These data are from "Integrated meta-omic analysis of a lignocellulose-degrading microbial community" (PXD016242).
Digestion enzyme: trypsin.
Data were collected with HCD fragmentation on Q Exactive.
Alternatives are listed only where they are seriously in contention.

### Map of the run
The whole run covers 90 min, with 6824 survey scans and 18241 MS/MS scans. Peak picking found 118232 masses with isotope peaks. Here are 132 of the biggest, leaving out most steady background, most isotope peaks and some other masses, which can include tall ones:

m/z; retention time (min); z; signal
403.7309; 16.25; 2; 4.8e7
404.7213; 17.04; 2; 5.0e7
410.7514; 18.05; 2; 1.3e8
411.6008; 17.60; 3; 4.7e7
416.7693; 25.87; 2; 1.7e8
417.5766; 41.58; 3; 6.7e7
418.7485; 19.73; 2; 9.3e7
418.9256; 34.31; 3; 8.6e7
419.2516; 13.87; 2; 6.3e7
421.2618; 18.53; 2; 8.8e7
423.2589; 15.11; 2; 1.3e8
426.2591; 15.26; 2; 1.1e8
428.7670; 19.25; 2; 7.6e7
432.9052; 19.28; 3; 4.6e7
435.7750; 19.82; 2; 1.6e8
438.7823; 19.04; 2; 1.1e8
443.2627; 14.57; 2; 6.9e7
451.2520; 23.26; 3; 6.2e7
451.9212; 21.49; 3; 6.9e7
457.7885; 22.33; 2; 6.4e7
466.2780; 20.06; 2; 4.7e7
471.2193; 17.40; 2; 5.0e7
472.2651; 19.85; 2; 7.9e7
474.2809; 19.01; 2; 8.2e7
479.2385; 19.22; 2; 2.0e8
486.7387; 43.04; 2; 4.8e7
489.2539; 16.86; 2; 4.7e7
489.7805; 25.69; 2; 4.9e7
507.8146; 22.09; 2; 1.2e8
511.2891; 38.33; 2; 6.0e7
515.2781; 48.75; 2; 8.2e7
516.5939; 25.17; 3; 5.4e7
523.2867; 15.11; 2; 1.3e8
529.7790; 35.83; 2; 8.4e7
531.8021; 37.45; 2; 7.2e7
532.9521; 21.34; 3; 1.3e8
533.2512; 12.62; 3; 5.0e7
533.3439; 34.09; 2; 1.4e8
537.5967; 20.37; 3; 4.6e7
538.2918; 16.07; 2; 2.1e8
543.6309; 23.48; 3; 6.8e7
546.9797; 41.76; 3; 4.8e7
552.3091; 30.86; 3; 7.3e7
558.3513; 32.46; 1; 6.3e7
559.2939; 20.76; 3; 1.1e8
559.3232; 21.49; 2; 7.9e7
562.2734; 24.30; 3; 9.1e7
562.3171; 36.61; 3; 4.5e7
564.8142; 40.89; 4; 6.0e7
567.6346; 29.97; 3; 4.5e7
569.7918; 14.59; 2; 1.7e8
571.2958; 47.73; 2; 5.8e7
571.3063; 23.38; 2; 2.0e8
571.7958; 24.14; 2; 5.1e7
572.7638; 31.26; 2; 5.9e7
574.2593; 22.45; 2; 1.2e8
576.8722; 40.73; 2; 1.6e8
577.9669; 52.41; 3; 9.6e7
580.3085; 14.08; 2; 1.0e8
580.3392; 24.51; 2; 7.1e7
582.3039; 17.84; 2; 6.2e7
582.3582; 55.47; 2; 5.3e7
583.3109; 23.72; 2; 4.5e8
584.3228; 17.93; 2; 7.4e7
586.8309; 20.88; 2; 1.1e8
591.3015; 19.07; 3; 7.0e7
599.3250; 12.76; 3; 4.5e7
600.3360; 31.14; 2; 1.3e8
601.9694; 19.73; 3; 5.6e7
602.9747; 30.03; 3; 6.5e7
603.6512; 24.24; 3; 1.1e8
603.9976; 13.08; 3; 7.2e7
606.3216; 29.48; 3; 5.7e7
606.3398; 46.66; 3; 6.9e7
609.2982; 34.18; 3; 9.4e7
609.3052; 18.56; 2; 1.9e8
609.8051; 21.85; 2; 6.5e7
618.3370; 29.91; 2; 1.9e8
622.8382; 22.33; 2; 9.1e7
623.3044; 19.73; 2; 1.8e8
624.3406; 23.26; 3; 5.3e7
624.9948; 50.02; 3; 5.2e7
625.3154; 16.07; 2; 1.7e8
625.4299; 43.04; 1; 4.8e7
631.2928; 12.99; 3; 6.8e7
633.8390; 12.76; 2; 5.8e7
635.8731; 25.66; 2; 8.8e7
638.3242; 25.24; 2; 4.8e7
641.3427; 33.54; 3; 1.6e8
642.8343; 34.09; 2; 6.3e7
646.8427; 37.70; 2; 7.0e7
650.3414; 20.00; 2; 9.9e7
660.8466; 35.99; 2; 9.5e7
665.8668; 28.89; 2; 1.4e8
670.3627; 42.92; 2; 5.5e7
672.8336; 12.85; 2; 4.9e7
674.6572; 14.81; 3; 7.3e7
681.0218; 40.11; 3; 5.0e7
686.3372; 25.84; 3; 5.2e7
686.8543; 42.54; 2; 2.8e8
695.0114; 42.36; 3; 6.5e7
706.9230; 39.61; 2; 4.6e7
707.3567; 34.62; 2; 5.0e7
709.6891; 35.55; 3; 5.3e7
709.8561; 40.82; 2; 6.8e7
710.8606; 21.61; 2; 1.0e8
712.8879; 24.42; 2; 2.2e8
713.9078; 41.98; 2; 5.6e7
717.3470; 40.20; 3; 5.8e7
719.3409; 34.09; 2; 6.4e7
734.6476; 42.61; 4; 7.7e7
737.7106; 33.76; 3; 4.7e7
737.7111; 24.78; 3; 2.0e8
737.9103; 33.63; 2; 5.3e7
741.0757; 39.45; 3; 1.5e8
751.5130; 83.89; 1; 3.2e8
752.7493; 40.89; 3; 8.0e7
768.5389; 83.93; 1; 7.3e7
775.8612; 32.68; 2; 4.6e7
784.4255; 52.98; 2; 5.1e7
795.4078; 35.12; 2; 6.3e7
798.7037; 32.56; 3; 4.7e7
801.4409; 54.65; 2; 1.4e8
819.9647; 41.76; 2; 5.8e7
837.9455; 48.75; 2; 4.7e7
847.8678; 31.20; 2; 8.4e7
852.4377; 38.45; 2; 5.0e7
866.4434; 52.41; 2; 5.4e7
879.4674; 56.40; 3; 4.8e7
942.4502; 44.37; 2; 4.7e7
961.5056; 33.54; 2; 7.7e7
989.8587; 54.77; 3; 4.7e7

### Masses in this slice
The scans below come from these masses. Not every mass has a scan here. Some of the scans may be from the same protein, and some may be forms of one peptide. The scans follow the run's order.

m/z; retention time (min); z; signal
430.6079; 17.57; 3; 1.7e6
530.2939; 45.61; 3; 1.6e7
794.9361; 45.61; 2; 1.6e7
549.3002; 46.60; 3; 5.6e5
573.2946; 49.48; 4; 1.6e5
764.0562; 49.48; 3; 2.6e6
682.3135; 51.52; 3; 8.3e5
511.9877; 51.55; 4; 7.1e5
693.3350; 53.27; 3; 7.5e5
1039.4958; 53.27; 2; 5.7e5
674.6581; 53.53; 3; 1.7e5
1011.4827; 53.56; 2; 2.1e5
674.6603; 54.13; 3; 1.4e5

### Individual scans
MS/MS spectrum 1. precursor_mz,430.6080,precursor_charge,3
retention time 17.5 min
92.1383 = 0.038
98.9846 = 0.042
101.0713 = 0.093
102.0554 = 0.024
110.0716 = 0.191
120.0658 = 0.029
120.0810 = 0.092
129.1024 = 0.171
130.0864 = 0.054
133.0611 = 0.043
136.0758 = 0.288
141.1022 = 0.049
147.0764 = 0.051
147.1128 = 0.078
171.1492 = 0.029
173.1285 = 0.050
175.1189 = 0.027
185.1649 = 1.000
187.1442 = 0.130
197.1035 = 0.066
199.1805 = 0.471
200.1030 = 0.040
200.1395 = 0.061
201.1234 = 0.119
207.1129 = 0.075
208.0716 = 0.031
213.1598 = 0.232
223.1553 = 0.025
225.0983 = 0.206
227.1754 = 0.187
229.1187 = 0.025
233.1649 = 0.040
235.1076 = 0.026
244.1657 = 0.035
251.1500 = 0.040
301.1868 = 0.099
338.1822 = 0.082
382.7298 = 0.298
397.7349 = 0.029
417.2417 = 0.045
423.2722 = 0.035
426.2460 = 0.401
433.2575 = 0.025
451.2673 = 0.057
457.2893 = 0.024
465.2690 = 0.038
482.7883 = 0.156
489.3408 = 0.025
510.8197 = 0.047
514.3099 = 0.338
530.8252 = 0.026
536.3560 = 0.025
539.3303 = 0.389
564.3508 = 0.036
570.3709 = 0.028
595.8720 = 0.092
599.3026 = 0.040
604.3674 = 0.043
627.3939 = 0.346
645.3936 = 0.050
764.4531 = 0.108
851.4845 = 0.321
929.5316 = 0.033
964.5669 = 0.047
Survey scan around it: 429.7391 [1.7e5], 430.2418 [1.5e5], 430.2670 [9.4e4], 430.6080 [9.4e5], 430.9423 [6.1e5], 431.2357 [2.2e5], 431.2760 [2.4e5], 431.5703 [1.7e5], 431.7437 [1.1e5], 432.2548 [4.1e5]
Peptide matches: no peptide assigned

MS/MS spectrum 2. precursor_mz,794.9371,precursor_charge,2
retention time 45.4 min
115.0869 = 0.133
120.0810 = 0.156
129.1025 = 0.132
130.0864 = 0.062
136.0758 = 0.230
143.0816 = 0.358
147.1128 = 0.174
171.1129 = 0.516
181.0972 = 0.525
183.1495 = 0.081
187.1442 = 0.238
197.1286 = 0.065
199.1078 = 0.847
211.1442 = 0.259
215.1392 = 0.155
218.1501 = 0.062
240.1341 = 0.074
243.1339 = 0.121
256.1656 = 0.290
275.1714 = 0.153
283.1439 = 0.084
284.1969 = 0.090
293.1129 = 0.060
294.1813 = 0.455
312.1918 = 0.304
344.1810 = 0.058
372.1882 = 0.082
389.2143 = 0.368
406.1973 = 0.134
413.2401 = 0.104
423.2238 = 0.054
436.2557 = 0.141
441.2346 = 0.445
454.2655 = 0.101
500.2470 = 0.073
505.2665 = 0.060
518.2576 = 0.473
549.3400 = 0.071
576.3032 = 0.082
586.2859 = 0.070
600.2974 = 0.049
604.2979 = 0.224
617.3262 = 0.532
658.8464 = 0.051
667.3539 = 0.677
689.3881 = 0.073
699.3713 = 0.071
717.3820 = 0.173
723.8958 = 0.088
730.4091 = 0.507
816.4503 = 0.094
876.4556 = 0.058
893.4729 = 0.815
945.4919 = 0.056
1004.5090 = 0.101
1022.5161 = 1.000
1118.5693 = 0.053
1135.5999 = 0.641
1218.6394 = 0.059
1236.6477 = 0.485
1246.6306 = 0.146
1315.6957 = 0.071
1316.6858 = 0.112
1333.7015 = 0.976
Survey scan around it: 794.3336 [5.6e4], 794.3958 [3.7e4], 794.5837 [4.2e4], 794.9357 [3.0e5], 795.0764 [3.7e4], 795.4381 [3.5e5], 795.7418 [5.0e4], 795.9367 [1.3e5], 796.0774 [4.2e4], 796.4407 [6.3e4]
Peptide matches:
- AALPTIEYLVENGAK: 99%
Source protein: Phosphoglycerate kinase (pgk, B5Y8I0, Coprothermobacter proteolyticus)
Annotation: 115.0869 = a2 | 129.1025 = y1-H2O | 130.0864 = y1-NH3 | 136.0758 = imm. Y | 143.0816 = b2 | 147.1128 = y1 | 171.1129 = internal PT-CO | 181.0972 = internal PT-H2O | 183.1495 = internal LP-CO | 187.1442 = internal TI-CO | 197.1286 = internal TI-H2O | 199.1078 = internal PT | 211.1442 = internal LP | 215.1392 = internal TI | 218.1501 = y2 | 243.1339 = internal IE | 256.1656 = b3 | 275.1714 = y3 | 293.1129 = internal EY | 294.1813 = internal LPT-H2O | 312.1918 = internal LPT | 344.1810 = internal TIE | 372.1882 = y4-NH3 | 389.2143 = y4 | 406.1973 = internal IEY | 436.2557 = b5-H2O | 441.2346 = internal PTIE | 454.2655 = b5 | 500.2470 = y5-H2O | 505.2665 = internal EYLV | 518.2576 = y5 | 549.3400 = b6-H2O | 600.2974 = y6-NH3 | 604.2979 = internal PTIEY | 617.3262 = y6 | 658.8464 = y12-NH3 2+ | 667.3539 = y12 2+ | 717.3820 = internal PTIEYL | 723.8958 = y13 2+ | 730.4091 = y7 | 893.4729 = y8 | 1004.5090 = y9-H2O | 1022.5161 = y9 | 1118.5693 = y10-NH3 | 1135.5999 = y10 | 1218.6394 = y11-H2O | 1236.6477 = y11 | 1315.6957 = y12-H2O | 1316.6858 = y12-NH3 | 1333.7015 = y12

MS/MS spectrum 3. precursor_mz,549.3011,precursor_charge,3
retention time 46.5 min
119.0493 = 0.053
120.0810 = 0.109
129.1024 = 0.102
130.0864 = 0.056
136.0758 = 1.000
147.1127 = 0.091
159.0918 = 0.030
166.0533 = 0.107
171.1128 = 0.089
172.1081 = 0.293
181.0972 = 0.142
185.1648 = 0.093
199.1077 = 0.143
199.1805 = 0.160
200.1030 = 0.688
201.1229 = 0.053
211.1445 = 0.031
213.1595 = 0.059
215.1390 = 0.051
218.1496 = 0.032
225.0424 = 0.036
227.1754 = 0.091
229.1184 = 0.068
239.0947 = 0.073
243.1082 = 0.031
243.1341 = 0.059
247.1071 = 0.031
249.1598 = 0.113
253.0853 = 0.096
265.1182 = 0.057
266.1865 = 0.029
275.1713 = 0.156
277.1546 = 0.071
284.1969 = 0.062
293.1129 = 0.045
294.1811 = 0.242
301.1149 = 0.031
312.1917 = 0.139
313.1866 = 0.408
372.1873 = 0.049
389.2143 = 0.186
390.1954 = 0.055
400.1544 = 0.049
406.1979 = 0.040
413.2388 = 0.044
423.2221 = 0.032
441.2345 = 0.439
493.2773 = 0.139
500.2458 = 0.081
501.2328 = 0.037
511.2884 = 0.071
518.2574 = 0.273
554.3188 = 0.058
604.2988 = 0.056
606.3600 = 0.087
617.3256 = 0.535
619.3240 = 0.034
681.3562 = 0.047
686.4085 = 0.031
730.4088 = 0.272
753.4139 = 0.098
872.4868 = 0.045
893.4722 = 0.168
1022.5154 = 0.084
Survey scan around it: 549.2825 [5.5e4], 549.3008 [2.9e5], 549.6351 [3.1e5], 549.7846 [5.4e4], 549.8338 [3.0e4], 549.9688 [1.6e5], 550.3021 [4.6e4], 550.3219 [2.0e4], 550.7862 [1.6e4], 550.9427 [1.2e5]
Compared with scan 2, the neutral mass is about 57.02 Da heavier. The peaks in common include that scan's y2, y3, y4, y5, y6, y7, y8 and y9. Moved by the same mass: scan 2's b2 to 200.1030, b3 to 313.1866, b5 to 511.2884.
Peptide matches:
- [Carbamidomethyl]-AALPTIEYLVENGAK: 75%
- another sequence or form: 25%
Source protein: Phosphoglycerate kinase (pgk, B5Y8I0, Coprothermobacter proteolyticus), if the peptide is right
Annotation: 129.1024 = y1-H2O | 130.0864 = y1-NH3 | 136.0758 = imm. Y | 147.1127 = y1 | 171.1128 = internal PT-CO | 172.1081 = a2 | 181.0972 = internal PT-H2O | 185.1648 = internal LV-CO | 199.1077 = internal PT | 200.1030 = b2 | 201.1229 = y2-NH3 | 211.1445 = internal LP | 213.1595 = internal LV | 215.1390 = internal TI | 218.1496 = y2 | 229.1184 = internal VE | 243.1082 = internal NGA | 243.1341 = internal IE | 249.1598 = internal YL-CO | 265.1182 = internal EY-CO | 275.1713 = y3 | 277.1546 = internal YL | 293.1129 = internal EY | 294.1811 = internal LPT-H2O | 301.1149 = internal ENG | 312.1917 = internal LPT | 313.1866 = b3 | 372.1873 = y4-NH3 | 389.2143 = y4 | 406.1979 = internal IEY | 441.2345 = internal PTIE | 493.2773 = b5-H2O | 500.2458 = y5-H2O | 501.2328 = y5-NH3 | 511.2884 = b5 | 518.2574 = y5 | 604.2988 = internal PTIEY | 606.3600 = b6-H2O | 617.3256 = y6 | 730.4088 = y7 | 753.4139 = b7 | 893.4722 = y8 | 1022.5154 = y9

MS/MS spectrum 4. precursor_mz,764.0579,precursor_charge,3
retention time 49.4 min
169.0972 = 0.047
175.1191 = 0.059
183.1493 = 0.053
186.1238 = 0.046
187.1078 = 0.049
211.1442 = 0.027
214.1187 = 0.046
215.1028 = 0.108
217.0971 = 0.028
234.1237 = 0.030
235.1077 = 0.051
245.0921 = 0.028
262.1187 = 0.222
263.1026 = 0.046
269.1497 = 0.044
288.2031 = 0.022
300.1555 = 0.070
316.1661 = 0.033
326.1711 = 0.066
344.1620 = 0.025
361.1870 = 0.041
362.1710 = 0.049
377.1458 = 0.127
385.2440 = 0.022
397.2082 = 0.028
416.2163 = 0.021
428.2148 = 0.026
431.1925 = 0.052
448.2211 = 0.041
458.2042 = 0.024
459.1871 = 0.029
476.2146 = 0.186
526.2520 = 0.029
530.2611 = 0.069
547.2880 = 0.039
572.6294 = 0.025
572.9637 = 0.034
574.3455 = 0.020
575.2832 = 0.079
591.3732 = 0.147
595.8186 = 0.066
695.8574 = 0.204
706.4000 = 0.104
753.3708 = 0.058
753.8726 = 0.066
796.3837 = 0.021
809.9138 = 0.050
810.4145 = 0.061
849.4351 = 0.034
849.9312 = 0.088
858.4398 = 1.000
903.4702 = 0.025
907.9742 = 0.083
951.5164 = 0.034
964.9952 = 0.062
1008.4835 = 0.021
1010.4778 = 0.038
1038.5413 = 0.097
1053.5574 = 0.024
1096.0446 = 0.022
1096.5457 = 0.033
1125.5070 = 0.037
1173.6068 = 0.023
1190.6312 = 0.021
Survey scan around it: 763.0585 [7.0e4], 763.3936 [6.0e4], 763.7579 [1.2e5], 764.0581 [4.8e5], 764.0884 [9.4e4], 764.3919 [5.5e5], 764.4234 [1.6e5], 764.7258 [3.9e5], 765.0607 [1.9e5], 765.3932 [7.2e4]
Peptide matches:
- VDFNVPLDAEGNVVDDFRIR: 99%
Source protein: Phosphoglycerate kinase (pgk, B5Y8I0, Coprothermobacter proteolyticus)
Annotation: 175.1191 = y1 | 183.1493 = internal PL-CO | 186.1238 = internal NV-CO | 187.1078 = a2 | 211.1442 = internal PL | 214.1187 = internal NV | 215.1028 = b2 | 234.1237 = internal FN-CO | 235.1077 = internal DF-CO | 262.1187 = internal FN | 263.1026 = internal DF | 288.2031 = y2 | 300.1555 = internal LDA | 326.1711 = internal PLD | 344.1620 = b3-H2O | 361.1870 = internal FNV | 362.1710 = b3 | 377.1458 = internal DFN | 397.2082 = internal PLDA | 428.2148 = internal NVVD | 448.2211 = a4 | 458.2042 = b4-H2O | 459.1871 = b4-NH3 | 476.2146 = b4 | 526.2520 = internal PLDAE | 547.2880 = a5 | 574.3455 = y4-NH3 | 575.2832 = b5 | 591.3732 = y4 | 595.8186 = y10 2+ | 695.8574 = y12 2+ | 706.4000 = y5 | 753.3708 = y13 2+ | 753.8726 = y13 2+ isotope | 809.9138 = y14 2+ | 810.4145 = y14 2+ isotope | 849.4351 = y15-H2O 2+ | 849.9312 = y15-NH3 2+ | 858.4398 = y15 2+ | 903.4702 = y7-NH3 | 907.9742 = y16 2+ | 964.9952 = y17 2+ | 1096.0446 = y19 2+ | 1096.5457 = y19 2+ isotope | 1173.6068 = y10-NH3 | 1190.6312 = y10

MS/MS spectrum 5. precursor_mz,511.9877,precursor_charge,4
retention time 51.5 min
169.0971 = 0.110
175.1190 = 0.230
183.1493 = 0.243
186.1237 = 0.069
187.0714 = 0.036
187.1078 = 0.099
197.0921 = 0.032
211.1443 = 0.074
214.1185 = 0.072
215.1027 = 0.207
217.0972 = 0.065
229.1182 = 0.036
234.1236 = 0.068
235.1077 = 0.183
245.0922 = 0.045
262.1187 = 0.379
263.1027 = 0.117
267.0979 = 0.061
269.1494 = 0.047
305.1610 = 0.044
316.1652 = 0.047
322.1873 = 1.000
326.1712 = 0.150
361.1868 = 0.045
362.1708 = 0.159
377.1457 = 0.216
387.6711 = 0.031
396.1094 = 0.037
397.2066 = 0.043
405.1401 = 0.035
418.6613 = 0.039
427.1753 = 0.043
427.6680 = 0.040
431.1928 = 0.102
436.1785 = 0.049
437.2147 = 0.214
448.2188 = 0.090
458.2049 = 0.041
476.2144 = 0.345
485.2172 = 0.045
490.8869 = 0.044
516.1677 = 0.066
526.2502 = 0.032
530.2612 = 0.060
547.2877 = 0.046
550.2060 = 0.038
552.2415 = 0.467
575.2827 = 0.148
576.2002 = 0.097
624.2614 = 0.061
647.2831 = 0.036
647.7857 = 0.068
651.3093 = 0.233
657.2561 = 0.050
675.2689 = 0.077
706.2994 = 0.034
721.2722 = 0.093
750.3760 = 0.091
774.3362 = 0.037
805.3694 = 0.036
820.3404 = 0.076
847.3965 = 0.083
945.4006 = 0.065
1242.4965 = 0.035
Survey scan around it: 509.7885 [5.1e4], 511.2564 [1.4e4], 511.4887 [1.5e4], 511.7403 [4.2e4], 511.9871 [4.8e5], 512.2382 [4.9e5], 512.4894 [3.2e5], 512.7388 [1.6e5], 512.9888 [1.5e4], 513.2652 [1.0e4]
Against scan 4, the neutral mass is about 245.23 Da lighter. Shared peaks include that scan's b2, b3, b4, b5 and y1. Shifted by that mass: scan 4's y10 to 945.4006 (y8 here).
Peptide matches:
- VDFNVPLDAEGNVVDDFR with an aluminium ion in place of three protons (+23.958 Da); the site is not settled: 90%
Source protein: Phosphoglycerate kinase (pgk, B5Y8I0, Coprothermobacter proteolyticus)
Annotation: 175.1190 = y1 | 183.1493 = internal PL-CO | 186.1237 = internal NV-CO | 187.0714 = internal DA | 187.1078 = a2 | 197.0921 = b2-H2O | 211.1443 = internal PL | 214.1185 = internal NV | 215.1027 = b2 | 229.1182 = internal LD | 234.1236 = internal FN-CO | 235.1077 = internal DF-CO | 262.1187 = internal FN | 263.1027 = internal DF | 305.1610 = y2-NH3 | 322.1873 = y2 | 326.1712 = internal PLD | 361.1868 = internal FNV | 362.1708 = b3 | 377.1457 = internal DFN | 387.6711 = y6 2+ | 397.2066 = internal PLDA | 436.1785 = y7-NH3 2+ | 437.2147 = y3 | 448.2188 = a4 | 458.2049 = b4-H2O | 476.2144 = b4 | 526.2502 = internal PLDAE | 547.2877 = a5 | 575.2827 = b5 | 576.2002 = y4 | 657.2561 = y5-H2O | 675.2689 = y5 | 774.3362 = y6 | 945.4006 = y8 | 1242.4965 = y11-H2O

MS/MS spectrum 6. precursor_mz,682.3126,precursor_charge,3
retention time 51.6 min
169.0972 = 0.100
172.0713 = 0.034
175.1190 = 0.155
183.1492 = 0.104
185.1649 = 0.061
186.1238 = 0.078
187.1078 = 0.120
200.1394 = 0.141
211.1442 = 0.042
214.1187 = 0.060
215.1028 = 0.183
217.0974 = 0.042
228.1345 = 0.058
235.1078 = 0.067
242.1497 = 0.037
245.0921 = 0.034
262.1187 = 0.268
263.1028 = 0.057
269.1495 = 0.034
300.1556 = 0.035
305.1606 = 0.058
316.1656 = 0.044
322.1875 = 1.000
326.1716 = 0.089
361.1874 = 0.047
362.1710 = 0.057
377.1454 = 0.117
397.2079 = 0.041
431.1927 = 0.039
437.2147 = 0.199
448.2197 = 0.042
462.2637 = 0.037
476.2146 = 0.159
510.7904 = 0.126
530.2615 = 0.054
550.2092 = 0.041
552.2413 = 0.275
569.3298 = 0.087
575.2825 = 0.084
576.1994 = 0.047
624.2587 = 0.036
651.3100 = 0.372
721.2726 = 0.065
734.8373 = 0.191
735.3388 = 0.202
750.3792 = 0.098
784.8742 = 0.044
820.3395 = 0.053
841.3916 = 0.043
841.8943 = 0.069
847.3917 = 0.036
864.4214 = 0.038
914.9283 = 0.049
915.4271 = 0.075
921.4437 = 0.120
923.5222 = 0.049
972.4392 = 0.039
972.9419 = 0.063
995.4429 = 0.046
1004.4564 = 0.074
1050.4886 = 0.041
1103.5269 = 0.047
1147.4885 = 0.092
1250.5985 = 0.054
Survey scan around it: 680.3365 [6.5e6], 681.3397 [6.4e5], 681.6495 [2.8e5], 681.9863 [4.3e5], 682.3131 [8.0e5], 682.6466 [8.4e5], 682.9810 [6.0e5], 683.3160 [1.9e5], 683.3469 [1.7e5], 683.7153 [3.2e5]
Same neutral mass as scan 5, at another charge and at about the same time. A modification may sit on another residue here, which would move the fragments between the two sites. Shared peaks include scan 5's b2, b3, b4, b5, y1, y2 and y3.
Peptide matches:
- VDFNVPLDAEGNVVDDFR and an aluminium ion in place of three protons (+23.958 Da), position not fixed by the fragments: 90%
Source protein: Phosphoglycerate kinase (pgk, B5Y8I0, Coprothermobacter proteolyticus)
Annotation: 172.0713 = internal GN | 175.1190 = y1 | 183.1492 = internal PL-CO | 186.1238 = internal NV-CO | 187.1078 = a2 | 211.1442 = internal PL | 214.1187 = internal NV | 215.1028 = b2 | 235.1078 = internal DF-CO | 262.1187 = internal FN | 263.1028 = internal DF | 305.1606 = y2-NH3 | 322.1875 = y2 | 361.1874 = internal FNV | 362.1710 = b3 | 377.1454 = internal DFN | 437.2147 = y3 | 448.2197 = a4 | 476.2146 = b4 | 550.2092 = internal PLD[Cation:Al]AE | 552.2413 = y4 | 575.2825 = b5 | 651.3100 = y5 | 750.3792 = y6 | 847.3917 = y7-NH3 | 864.4214 = y7 | 921.4437 = y8 | 995.4429 = b9 | 1050.4886 = y9

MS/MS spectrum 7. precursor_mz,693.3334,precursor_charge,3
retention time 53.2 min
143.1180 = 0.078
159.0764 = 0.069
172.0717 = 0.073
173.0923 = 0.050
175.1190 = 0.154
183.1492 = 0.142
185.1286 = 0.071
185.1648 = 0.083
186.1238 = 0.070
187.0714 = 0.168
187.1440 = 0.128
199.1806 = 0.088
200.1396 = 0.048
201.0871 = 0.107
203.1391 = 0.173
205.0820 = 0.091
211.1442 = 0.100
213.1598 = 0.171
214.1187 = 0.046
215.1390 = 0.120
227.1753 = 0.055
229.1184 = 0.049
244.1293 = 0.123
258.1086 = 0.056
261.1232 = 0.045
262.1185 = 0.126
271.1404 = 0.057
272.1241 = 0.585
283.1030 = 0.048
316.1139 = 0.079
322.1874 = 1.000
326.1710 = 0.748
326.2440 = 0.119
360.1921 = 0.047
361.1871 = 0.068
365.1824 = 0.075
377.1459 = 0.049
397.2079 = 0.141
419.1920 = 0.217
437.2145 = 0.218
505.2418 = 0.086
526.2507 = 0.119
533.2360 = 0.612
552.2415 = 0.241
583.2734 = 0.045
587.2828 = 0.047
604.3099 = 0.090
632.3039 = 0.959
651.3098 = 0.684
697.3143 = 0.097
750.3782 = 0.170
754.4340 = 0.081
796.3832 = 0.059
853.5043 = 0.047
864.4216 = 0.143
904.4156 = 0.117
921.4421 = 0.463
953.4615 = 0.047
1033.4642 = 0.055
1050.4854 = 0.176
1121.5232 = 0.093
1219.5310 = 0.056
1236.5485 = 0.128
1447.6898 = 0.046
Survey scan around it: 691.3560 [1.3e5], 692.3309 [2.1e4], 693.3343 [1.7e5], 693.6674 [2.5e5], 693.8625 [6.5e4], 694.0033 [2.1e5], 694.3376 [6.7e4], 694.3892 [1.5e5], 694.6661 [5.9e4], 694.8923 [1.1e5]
Relative to scan 5, this peptide measures about 33.06 Da heavier. The peaks in common include that scan's y1, y2 and y3.
Peptide matches:
- [Carbamidomethyl]-VDFNVPLDAEGNVVDDFR: 75%
- another sequence or form: 25%
Source protein: Phosphoglycerate kinase (pgk, B5Y8I0, Coprothermobacter proteolyticus), if the peptide is right
Annotation: 159.0764 = internal DA-CO | 172.0717 = internal GN | 173.0923 = internal AE-CO | 175.1190 = y1 | 183.1492 = internal PL-CO | 186.1238 = internal NV-CO | 187.0714 = internal DA | 201.0871 = internal AE | 211.1442 = internal PL | 214.1187 = internal NV | 229.1184 = internal LD | 244.1293 = a2 | 258.1086 = internal AEG | 262.1185 = internal FN | 271.1404 = internal GNV | 272.1241 = b2 | 316.1139 = internal DAE | 322.1874 = y2 | 326.1710 = internal PLD | 361.1871 = internal FNV | 377.1459 = internal DFN | 397.2079 = internal PLDA | 419.1920 = b3 | 437.2145 = y3 | 505.2418 = a4 | 526.2507 = internal PLDAE | 533.2360 = b4 | 552.2415 = y4 | 583.2734 = internal PLDAEG | 604.3099 = a5 | 632.3039 = b5 | 651.3098 = y5 | 750.3782 = y6 | 864.4216 = y7 | 904.4156 = y8-NH3 | 921.4421 = y8 | 1033.4642 = y9-NH3 | 1050.4854 = y9 | 1121.5232 = y10 | 1219.5310 = y11-NH3 | 1236.5485 = y11

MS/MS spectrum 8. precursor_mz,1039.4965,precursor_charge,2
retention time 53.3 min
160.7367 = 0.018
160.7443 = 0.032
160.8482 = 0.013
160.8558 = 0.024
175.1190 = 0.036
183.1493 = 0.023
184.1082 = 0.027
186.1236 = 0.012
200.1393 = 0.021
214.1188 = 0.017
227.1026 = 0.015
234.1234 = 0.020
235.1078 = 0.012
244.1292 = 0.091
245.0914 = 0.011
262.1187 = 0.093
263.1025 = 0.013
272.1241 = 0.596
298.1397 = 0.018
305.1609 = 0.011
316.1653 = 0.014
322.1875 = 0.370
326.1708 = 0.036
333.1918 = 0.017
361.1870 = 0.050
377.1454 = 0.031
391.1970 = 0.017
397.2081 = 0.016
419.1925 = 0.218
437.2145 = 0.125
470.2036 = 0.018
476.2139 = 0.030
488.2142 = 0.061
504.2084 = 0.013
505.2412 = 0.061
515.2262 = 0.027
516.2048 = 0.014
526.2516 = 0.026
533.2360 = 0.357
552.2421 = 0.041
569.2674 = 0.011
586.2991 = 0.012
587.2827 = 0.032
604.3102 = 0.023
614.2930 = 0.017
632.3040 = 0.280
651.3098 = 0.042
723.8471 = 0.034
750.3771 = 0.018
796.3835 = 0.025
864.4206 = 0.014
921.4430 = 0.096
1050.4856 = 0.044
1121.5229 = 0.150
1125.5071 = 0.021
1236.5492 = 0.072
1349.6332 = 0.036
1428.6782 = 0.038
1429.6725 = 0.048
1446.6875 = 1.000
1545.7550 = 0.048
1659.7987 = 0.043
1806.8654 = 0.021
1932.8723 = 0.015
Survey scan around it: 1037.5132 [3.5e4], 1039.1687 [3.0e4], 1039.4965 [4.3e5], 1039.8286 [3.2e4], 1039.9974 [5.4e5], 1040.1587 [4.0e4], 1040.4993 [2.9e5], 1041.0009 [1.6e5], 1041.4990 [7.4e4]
Relative to scan 5, this peptide measures about 33.06 Da heavier. Recurring here: scan 5's y1, y2 and y3.
Peptide matches:
- [Carbamidomethyl]-VDFNVPLDAEGNVVDDFR: 70%
- another sequence or form: 30%
Source protein: Phosphoglycerate kinase (pgk, B5Y8I0, Coprothermobacter proteolyticus), if the peptide is right
Annotation: 175.1190 = y1 | 186.1236 = internal NV-CO | 214.1188 = internal NV | 234.1234 = internal FN-CO | 235.1078 = internal DF-CO | 244.1292 = a2 | 262.1187 = internal FN | 263.1025 = internal DF | 272.1241 = b2 | 305.1609 = y2-NH3 | 322.1875 = y2 | 326.1708 = internal PLD | 361.1870 = internal FNV | 377.1454 = internal DFN | 391.1970 = a3 | 397.2081 = internal PLDA | 419.1925 = b3 | 437.2145 = y3 | 476.2139 = internal DFNV | 505.2412 = a4 | 515.2262 = b4-H2O | 516.2048 = b4-NH3 | 526.2516 = internal PLDAE | 533.2360 = b4 | 552.2421 = y4 | 604.3102 = a5 | 614.2930 = b5-H2O | 632.3040 = b5 | 651.3098 = y5 | 723.8471 = y13 2+ | 750.3771 = y6 | 864.4206 = y7 | 921.4430 = y8 | 1050.4856 = y9 | 1121.5229 = y10 | 1236.5492 = y11 | 1349.6332 = y12 | 1428.6782 = y13-H2O | 1429.6725 = y13-NH3 | 1446.6875 = y13 | 1545.7550 = y14 | 1659.7987 = y15 | 1806.8654 = y16

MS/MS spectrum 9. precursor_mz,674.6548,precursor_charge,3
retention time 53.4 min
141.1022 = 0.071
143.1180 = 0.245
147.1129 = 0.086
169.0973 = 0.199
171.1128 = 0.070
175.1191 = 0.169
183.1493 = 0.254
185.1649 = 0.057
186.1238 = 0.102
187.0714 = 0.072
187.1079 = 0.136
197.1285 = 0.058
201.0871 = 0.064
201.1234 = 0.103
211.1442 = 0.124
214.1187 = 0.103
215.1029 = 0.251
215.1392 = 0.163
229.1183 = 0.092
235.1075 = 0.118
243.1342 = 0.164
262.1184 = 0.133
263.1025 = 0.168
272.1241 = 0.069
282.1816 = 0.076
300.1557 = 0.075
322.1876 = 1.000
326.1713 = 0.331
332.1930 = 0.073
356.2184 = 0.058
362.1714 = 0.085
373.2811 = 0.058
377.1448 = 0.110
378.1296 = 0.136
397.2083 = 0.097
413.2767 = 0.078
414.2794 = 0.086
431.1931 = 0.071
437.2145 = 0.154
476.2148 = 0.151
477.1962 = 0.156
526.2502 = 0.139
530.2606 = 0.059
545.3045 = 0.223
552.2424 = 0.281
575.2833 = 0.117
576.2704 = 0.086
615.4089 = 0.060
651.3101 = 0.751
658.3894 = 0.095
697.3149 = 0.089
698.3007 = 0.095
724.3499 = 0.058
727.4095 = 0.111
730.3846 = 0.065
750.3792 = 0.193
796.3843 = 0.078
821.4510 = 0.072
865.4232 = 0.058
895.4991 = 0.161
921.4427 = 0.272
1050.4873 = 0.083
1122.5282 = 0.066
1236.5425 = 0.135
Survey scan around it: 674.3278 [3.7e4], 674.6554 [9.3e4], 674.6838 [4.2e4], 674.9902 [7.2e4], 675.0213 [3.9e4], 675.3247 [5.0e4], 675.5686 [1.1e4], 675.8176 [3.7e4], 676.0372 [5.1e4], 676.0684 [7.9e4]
Compared with scan 6, the neutral mass is about 22.97 Da lighter. The peaks in common include scan 6's y1, y2, y3, y4, y5, y6, y8 and y9.
Peptide matches:
- VDFN[Deamidated]VPLDAEGNVVDDFR: 70%
- another sequence or form: 30%
Source protein: Phosphoglycerate kinase (pgk, B5Y8I0, Coprothermobacter proteolyticus), if the peptide is right
Annotation: 175.1191 = y1 | 183.1493 = internal PL-CO | 186.1238 = internal NV-CO | 187.0714 = internal DA | 187.1079 = a2 | 197.1285 = internal VP | 201.0871 = internal AE | 201.1234 = internal LD-CO | 211.1442 = internal PL | 214.1187 = internal NV | 215.1029 = b2 | 229.1183 = internal LD | 235.1075 = internal DF-CO | 263.1025 = internal DF | 300.1557 = internal LDA | 322.1876 = y2 | 326.1713 = internal PLD | 362.1714 = b3 | 378.1296 = internal DFN[Deamidated] | 397.2083 = internal PLDA | 437.2145 = y3 | 477.1962 = b4 | 526.2502 = internal PLDAE | 552.2424 = y4 | 576.2704 = b5 | 651.3101 = y5 | 750.3792 = y6 | 921.4427 = y8 | 1050.4873 = y9 | 1236.5425 = y11

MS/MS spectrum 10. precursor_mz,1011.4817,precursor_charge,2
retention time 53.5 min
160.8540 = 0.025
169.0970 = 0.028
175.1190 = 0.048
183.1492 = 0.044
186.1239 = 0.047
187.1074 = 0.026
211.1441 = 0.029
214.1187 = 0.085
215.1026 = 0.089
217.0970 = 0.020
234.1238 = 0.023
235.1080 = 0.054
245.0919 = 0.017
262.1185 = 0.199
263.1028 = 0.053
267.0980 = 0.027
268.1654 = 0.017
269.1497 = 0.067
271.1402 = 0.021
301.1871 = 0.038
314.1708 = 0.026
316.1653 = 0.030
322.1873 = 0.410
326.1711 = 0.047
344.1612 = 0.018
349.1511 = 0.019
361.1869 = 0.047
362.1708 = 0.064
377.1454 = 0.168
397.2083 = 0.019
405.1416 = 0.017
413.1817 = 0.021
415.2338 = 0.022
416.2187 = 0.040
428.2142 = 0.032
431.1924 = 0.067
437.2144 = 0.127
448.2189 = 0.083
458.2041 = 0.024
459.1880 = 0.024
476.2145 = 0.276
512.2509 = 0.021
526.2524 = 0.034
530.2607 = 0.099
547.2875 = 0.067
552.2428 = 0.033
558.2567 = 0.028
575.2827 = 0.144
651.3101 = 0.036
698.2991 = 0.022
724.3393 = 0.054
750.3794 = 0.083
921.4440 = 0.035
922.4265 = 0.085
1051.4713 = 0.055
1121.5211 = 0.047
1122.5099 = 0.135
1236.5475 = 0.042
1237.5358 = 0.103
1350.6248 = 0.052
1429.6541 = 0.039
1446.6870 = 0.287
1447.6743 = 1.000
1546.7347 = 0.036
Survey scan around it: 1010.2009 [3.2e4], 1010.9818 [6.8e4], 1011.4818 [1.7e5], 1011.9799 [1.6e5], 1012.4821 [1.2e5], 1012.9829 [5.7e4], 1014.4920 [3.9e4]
Compared with scan 6, the neutral mass is about 22.97 Da lighter. Recurring here: scan 6's b4, b5, y1, y2, y3, y4, y5 and y6.
Peptide matches:
- VDFNVPLDAEGN[Deamidated]VVDDFR: 98%
Source protein: Phosphoglycerate kinase (pgk, B5Y8I0, Coprothermobacter proteolyticus)
Annotation: 175.1190 = y1 | 183.1492 = internal PL-CO | 186.1239 = internal NV-CO | 187.1074 = a2 | 211.1441 = internal PL | 214.1187 = internal NV | 215.1026 = b2 | 234.1238 = internal FN-CO | 235.1080 = internal DF-CO | 262.1185 = internal FN | 263.1028 = internal DF | 314.1708 = internal N[Deamidated]VV | 322.1873 = y2 | 326.1711 = internal PLD | 344.1612 = b3-H2O | 361.1869 = internal FNV | 362.1708 = b3 | 377.1454 = internal DFN | 397.2083 = internal PLDA | 437.2144 = y3 | 448.2189 = a4 | 458.2041 = b4-H2O | 459.1880 = b4-NH3 | 476.2145 = b4 | 526.2524 = internal PLDAE | 547.2875 = a5 | 552.2428 = y4 | 558.2567 = b5-NH3 | 575.2827 = b5 | 651.3101 = y5 | 724.3393 = y13 2+ | 750.3794 = y6 | 922.4265 = y8 | 1051.4713 = y9 | 1122.5099 = y10 | 1237.5358 = y11 | 1350.6248 = y12 | 1429.6541 = y13-H2O | 1447.6743 = y13 | 1546.7347 = y14

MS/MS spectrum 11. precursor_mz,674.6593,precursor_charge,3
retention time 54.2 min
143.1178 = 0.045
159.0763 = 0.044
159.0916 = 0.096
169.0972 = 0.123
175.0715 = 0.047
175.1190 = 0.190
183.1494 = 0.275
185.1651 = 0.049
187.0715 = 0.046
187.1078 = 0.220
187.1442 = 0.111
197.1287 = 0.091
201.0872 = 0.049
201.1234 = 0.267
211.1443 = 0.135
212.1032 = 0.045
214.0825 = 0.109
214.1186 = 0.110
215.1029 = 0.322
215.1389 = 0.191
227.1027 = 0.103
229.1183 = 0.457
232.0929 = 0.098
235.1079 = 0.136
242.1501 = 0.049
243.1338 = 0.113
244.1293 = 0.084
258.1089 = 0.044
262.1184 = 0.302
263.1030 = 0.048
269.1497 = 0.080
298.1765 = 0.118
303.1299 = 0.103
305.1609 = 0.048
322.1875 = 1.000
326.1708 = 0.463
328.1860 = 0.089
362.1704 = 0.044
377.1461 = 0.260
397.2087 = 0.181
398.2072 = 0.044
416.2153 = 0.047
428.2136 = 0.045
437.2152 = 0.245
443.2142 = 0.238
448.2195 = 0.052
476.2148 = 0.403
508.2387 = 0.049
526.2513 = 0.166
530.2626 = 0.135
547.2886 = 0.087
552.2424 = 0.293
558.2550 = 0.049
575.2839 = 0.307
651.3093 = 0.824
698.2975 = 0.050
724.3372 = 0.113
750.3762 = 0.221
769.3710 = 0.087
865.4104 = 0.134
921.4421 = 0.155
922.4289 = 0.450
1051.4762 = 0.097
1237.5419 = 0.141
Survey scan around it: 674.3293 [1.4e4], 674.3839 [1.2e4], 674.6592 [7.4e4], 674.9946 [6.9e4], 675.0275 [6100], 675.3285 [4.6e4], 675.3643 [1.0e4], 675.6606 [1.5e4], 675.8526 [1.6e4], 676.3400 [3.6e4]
The same neutral mass as scan 10, at another charge. The peaks in common include scan 10's y3, y4, y5, y6, y8, y9, y11 and y13 2+.
Peptide matches:
- VDFNVPLDAEGN[Deamidated]VVDDFR: 90%
Source protein: Phosphoglycerate kinase (pgk, B5Y8I0, Coprothermobacter proteolyticus)
Annotation: 159.0763 = internal DA-CO | 175.1190 = y1 | 183.1494 = internal PL-CO | 187.0715 = internal DA | 187.1078 = a2 | 197.1287 = internal VP | 201.0872 = internal AE | 201.1234 = internal LD-CO | 211.1443 = internal PL | 214.1186 = internal NV | 215.1029 = b2 | 229.1183 = internal LD | 235.1079 = internal DF-CO | 258.1089 = internal AEG | 262.1184 = internal FN | 263.1030 = internal DF | 305.1609 = y2-NH3 | 322.1875 = y2 | 326.1708 = internal PLD | 362.1704 = b3 | 377.1461 = internal DFN | 397.2087 = internal PLDA | 437.2152 = y3 | 448.2195 = a4 | 476.2148 = b4 | 526.2513 = internal PLDAE | 547.2886 = a5 | 552.2424 = y4 | 558.2550 = b5-NH3 | 575.2839 = b5 | 651.3093 = y5 | 724.3372 = y13 2+ | 750.3762 = y6 | 865.4104 = y7 | 922.4289 = y8 | 1051.4762 = y9 | 1237.5419 = y11

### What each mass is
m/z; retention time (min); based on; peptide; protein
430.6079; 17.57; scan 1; unassigned; -
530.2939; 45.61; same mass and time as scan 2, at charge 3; AALPTIEYLVENGAK; pgk
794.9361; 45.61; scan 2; AALPTIEYLVENGAK; pgk
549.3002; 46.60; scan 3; [Carbamidomethyl]-AALPTIEYLVENGAK (uncertain); pgk, if the peptide is right
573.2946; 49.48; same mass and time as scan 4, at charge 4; VDFNVPLDAEGNVVDDFRIR; pgk
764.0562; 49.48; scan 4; VDFNVPLDAEGNVVDDFRIR; pgk
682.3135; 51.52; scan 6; VDFNVPLDAEGNVVDDFR plus an aluminium ion in place of three protons (+23.958 Da), site not determined; pgk
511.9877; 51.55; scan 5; VDFNVPLDAEGNVVDDFR and an aluminium ion in place of three protons (+23.958 Da), position not fixed by the fragments; pgk
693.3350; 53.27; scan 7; [Carbamidomethyl]-VDFNVPLDAEGNVVDDFR (uncertain); pgk, if the peptide is right
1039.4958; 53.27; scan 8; [Carbamidomethyl]-VDFNVPLDAEGNVVDDFR (uncertain); pgk, if the peptide is right
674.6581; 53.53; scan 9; VDFN[Deamidated]VPLDAEGNVVDDFR (uncertain); pgk, if the peptide is right
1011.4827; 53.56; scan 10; VDFNVPLDAEGN[Deamidated]VVDDFR; pgk
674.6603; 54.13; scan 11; VDFNVPLDAEGN[Deamidated]VVDDFR; pgk

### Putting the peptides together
- Scans 2, 4, 5, 6, 10 and 11: 3 peptides of Phosphoglycerate kinase (pgk, B5Y8I0, Coprothermobacter proteolyticus). These scans cover residues 20-54 of its 393 residues. Scans 3, 7, 8 and 9 may belong here too.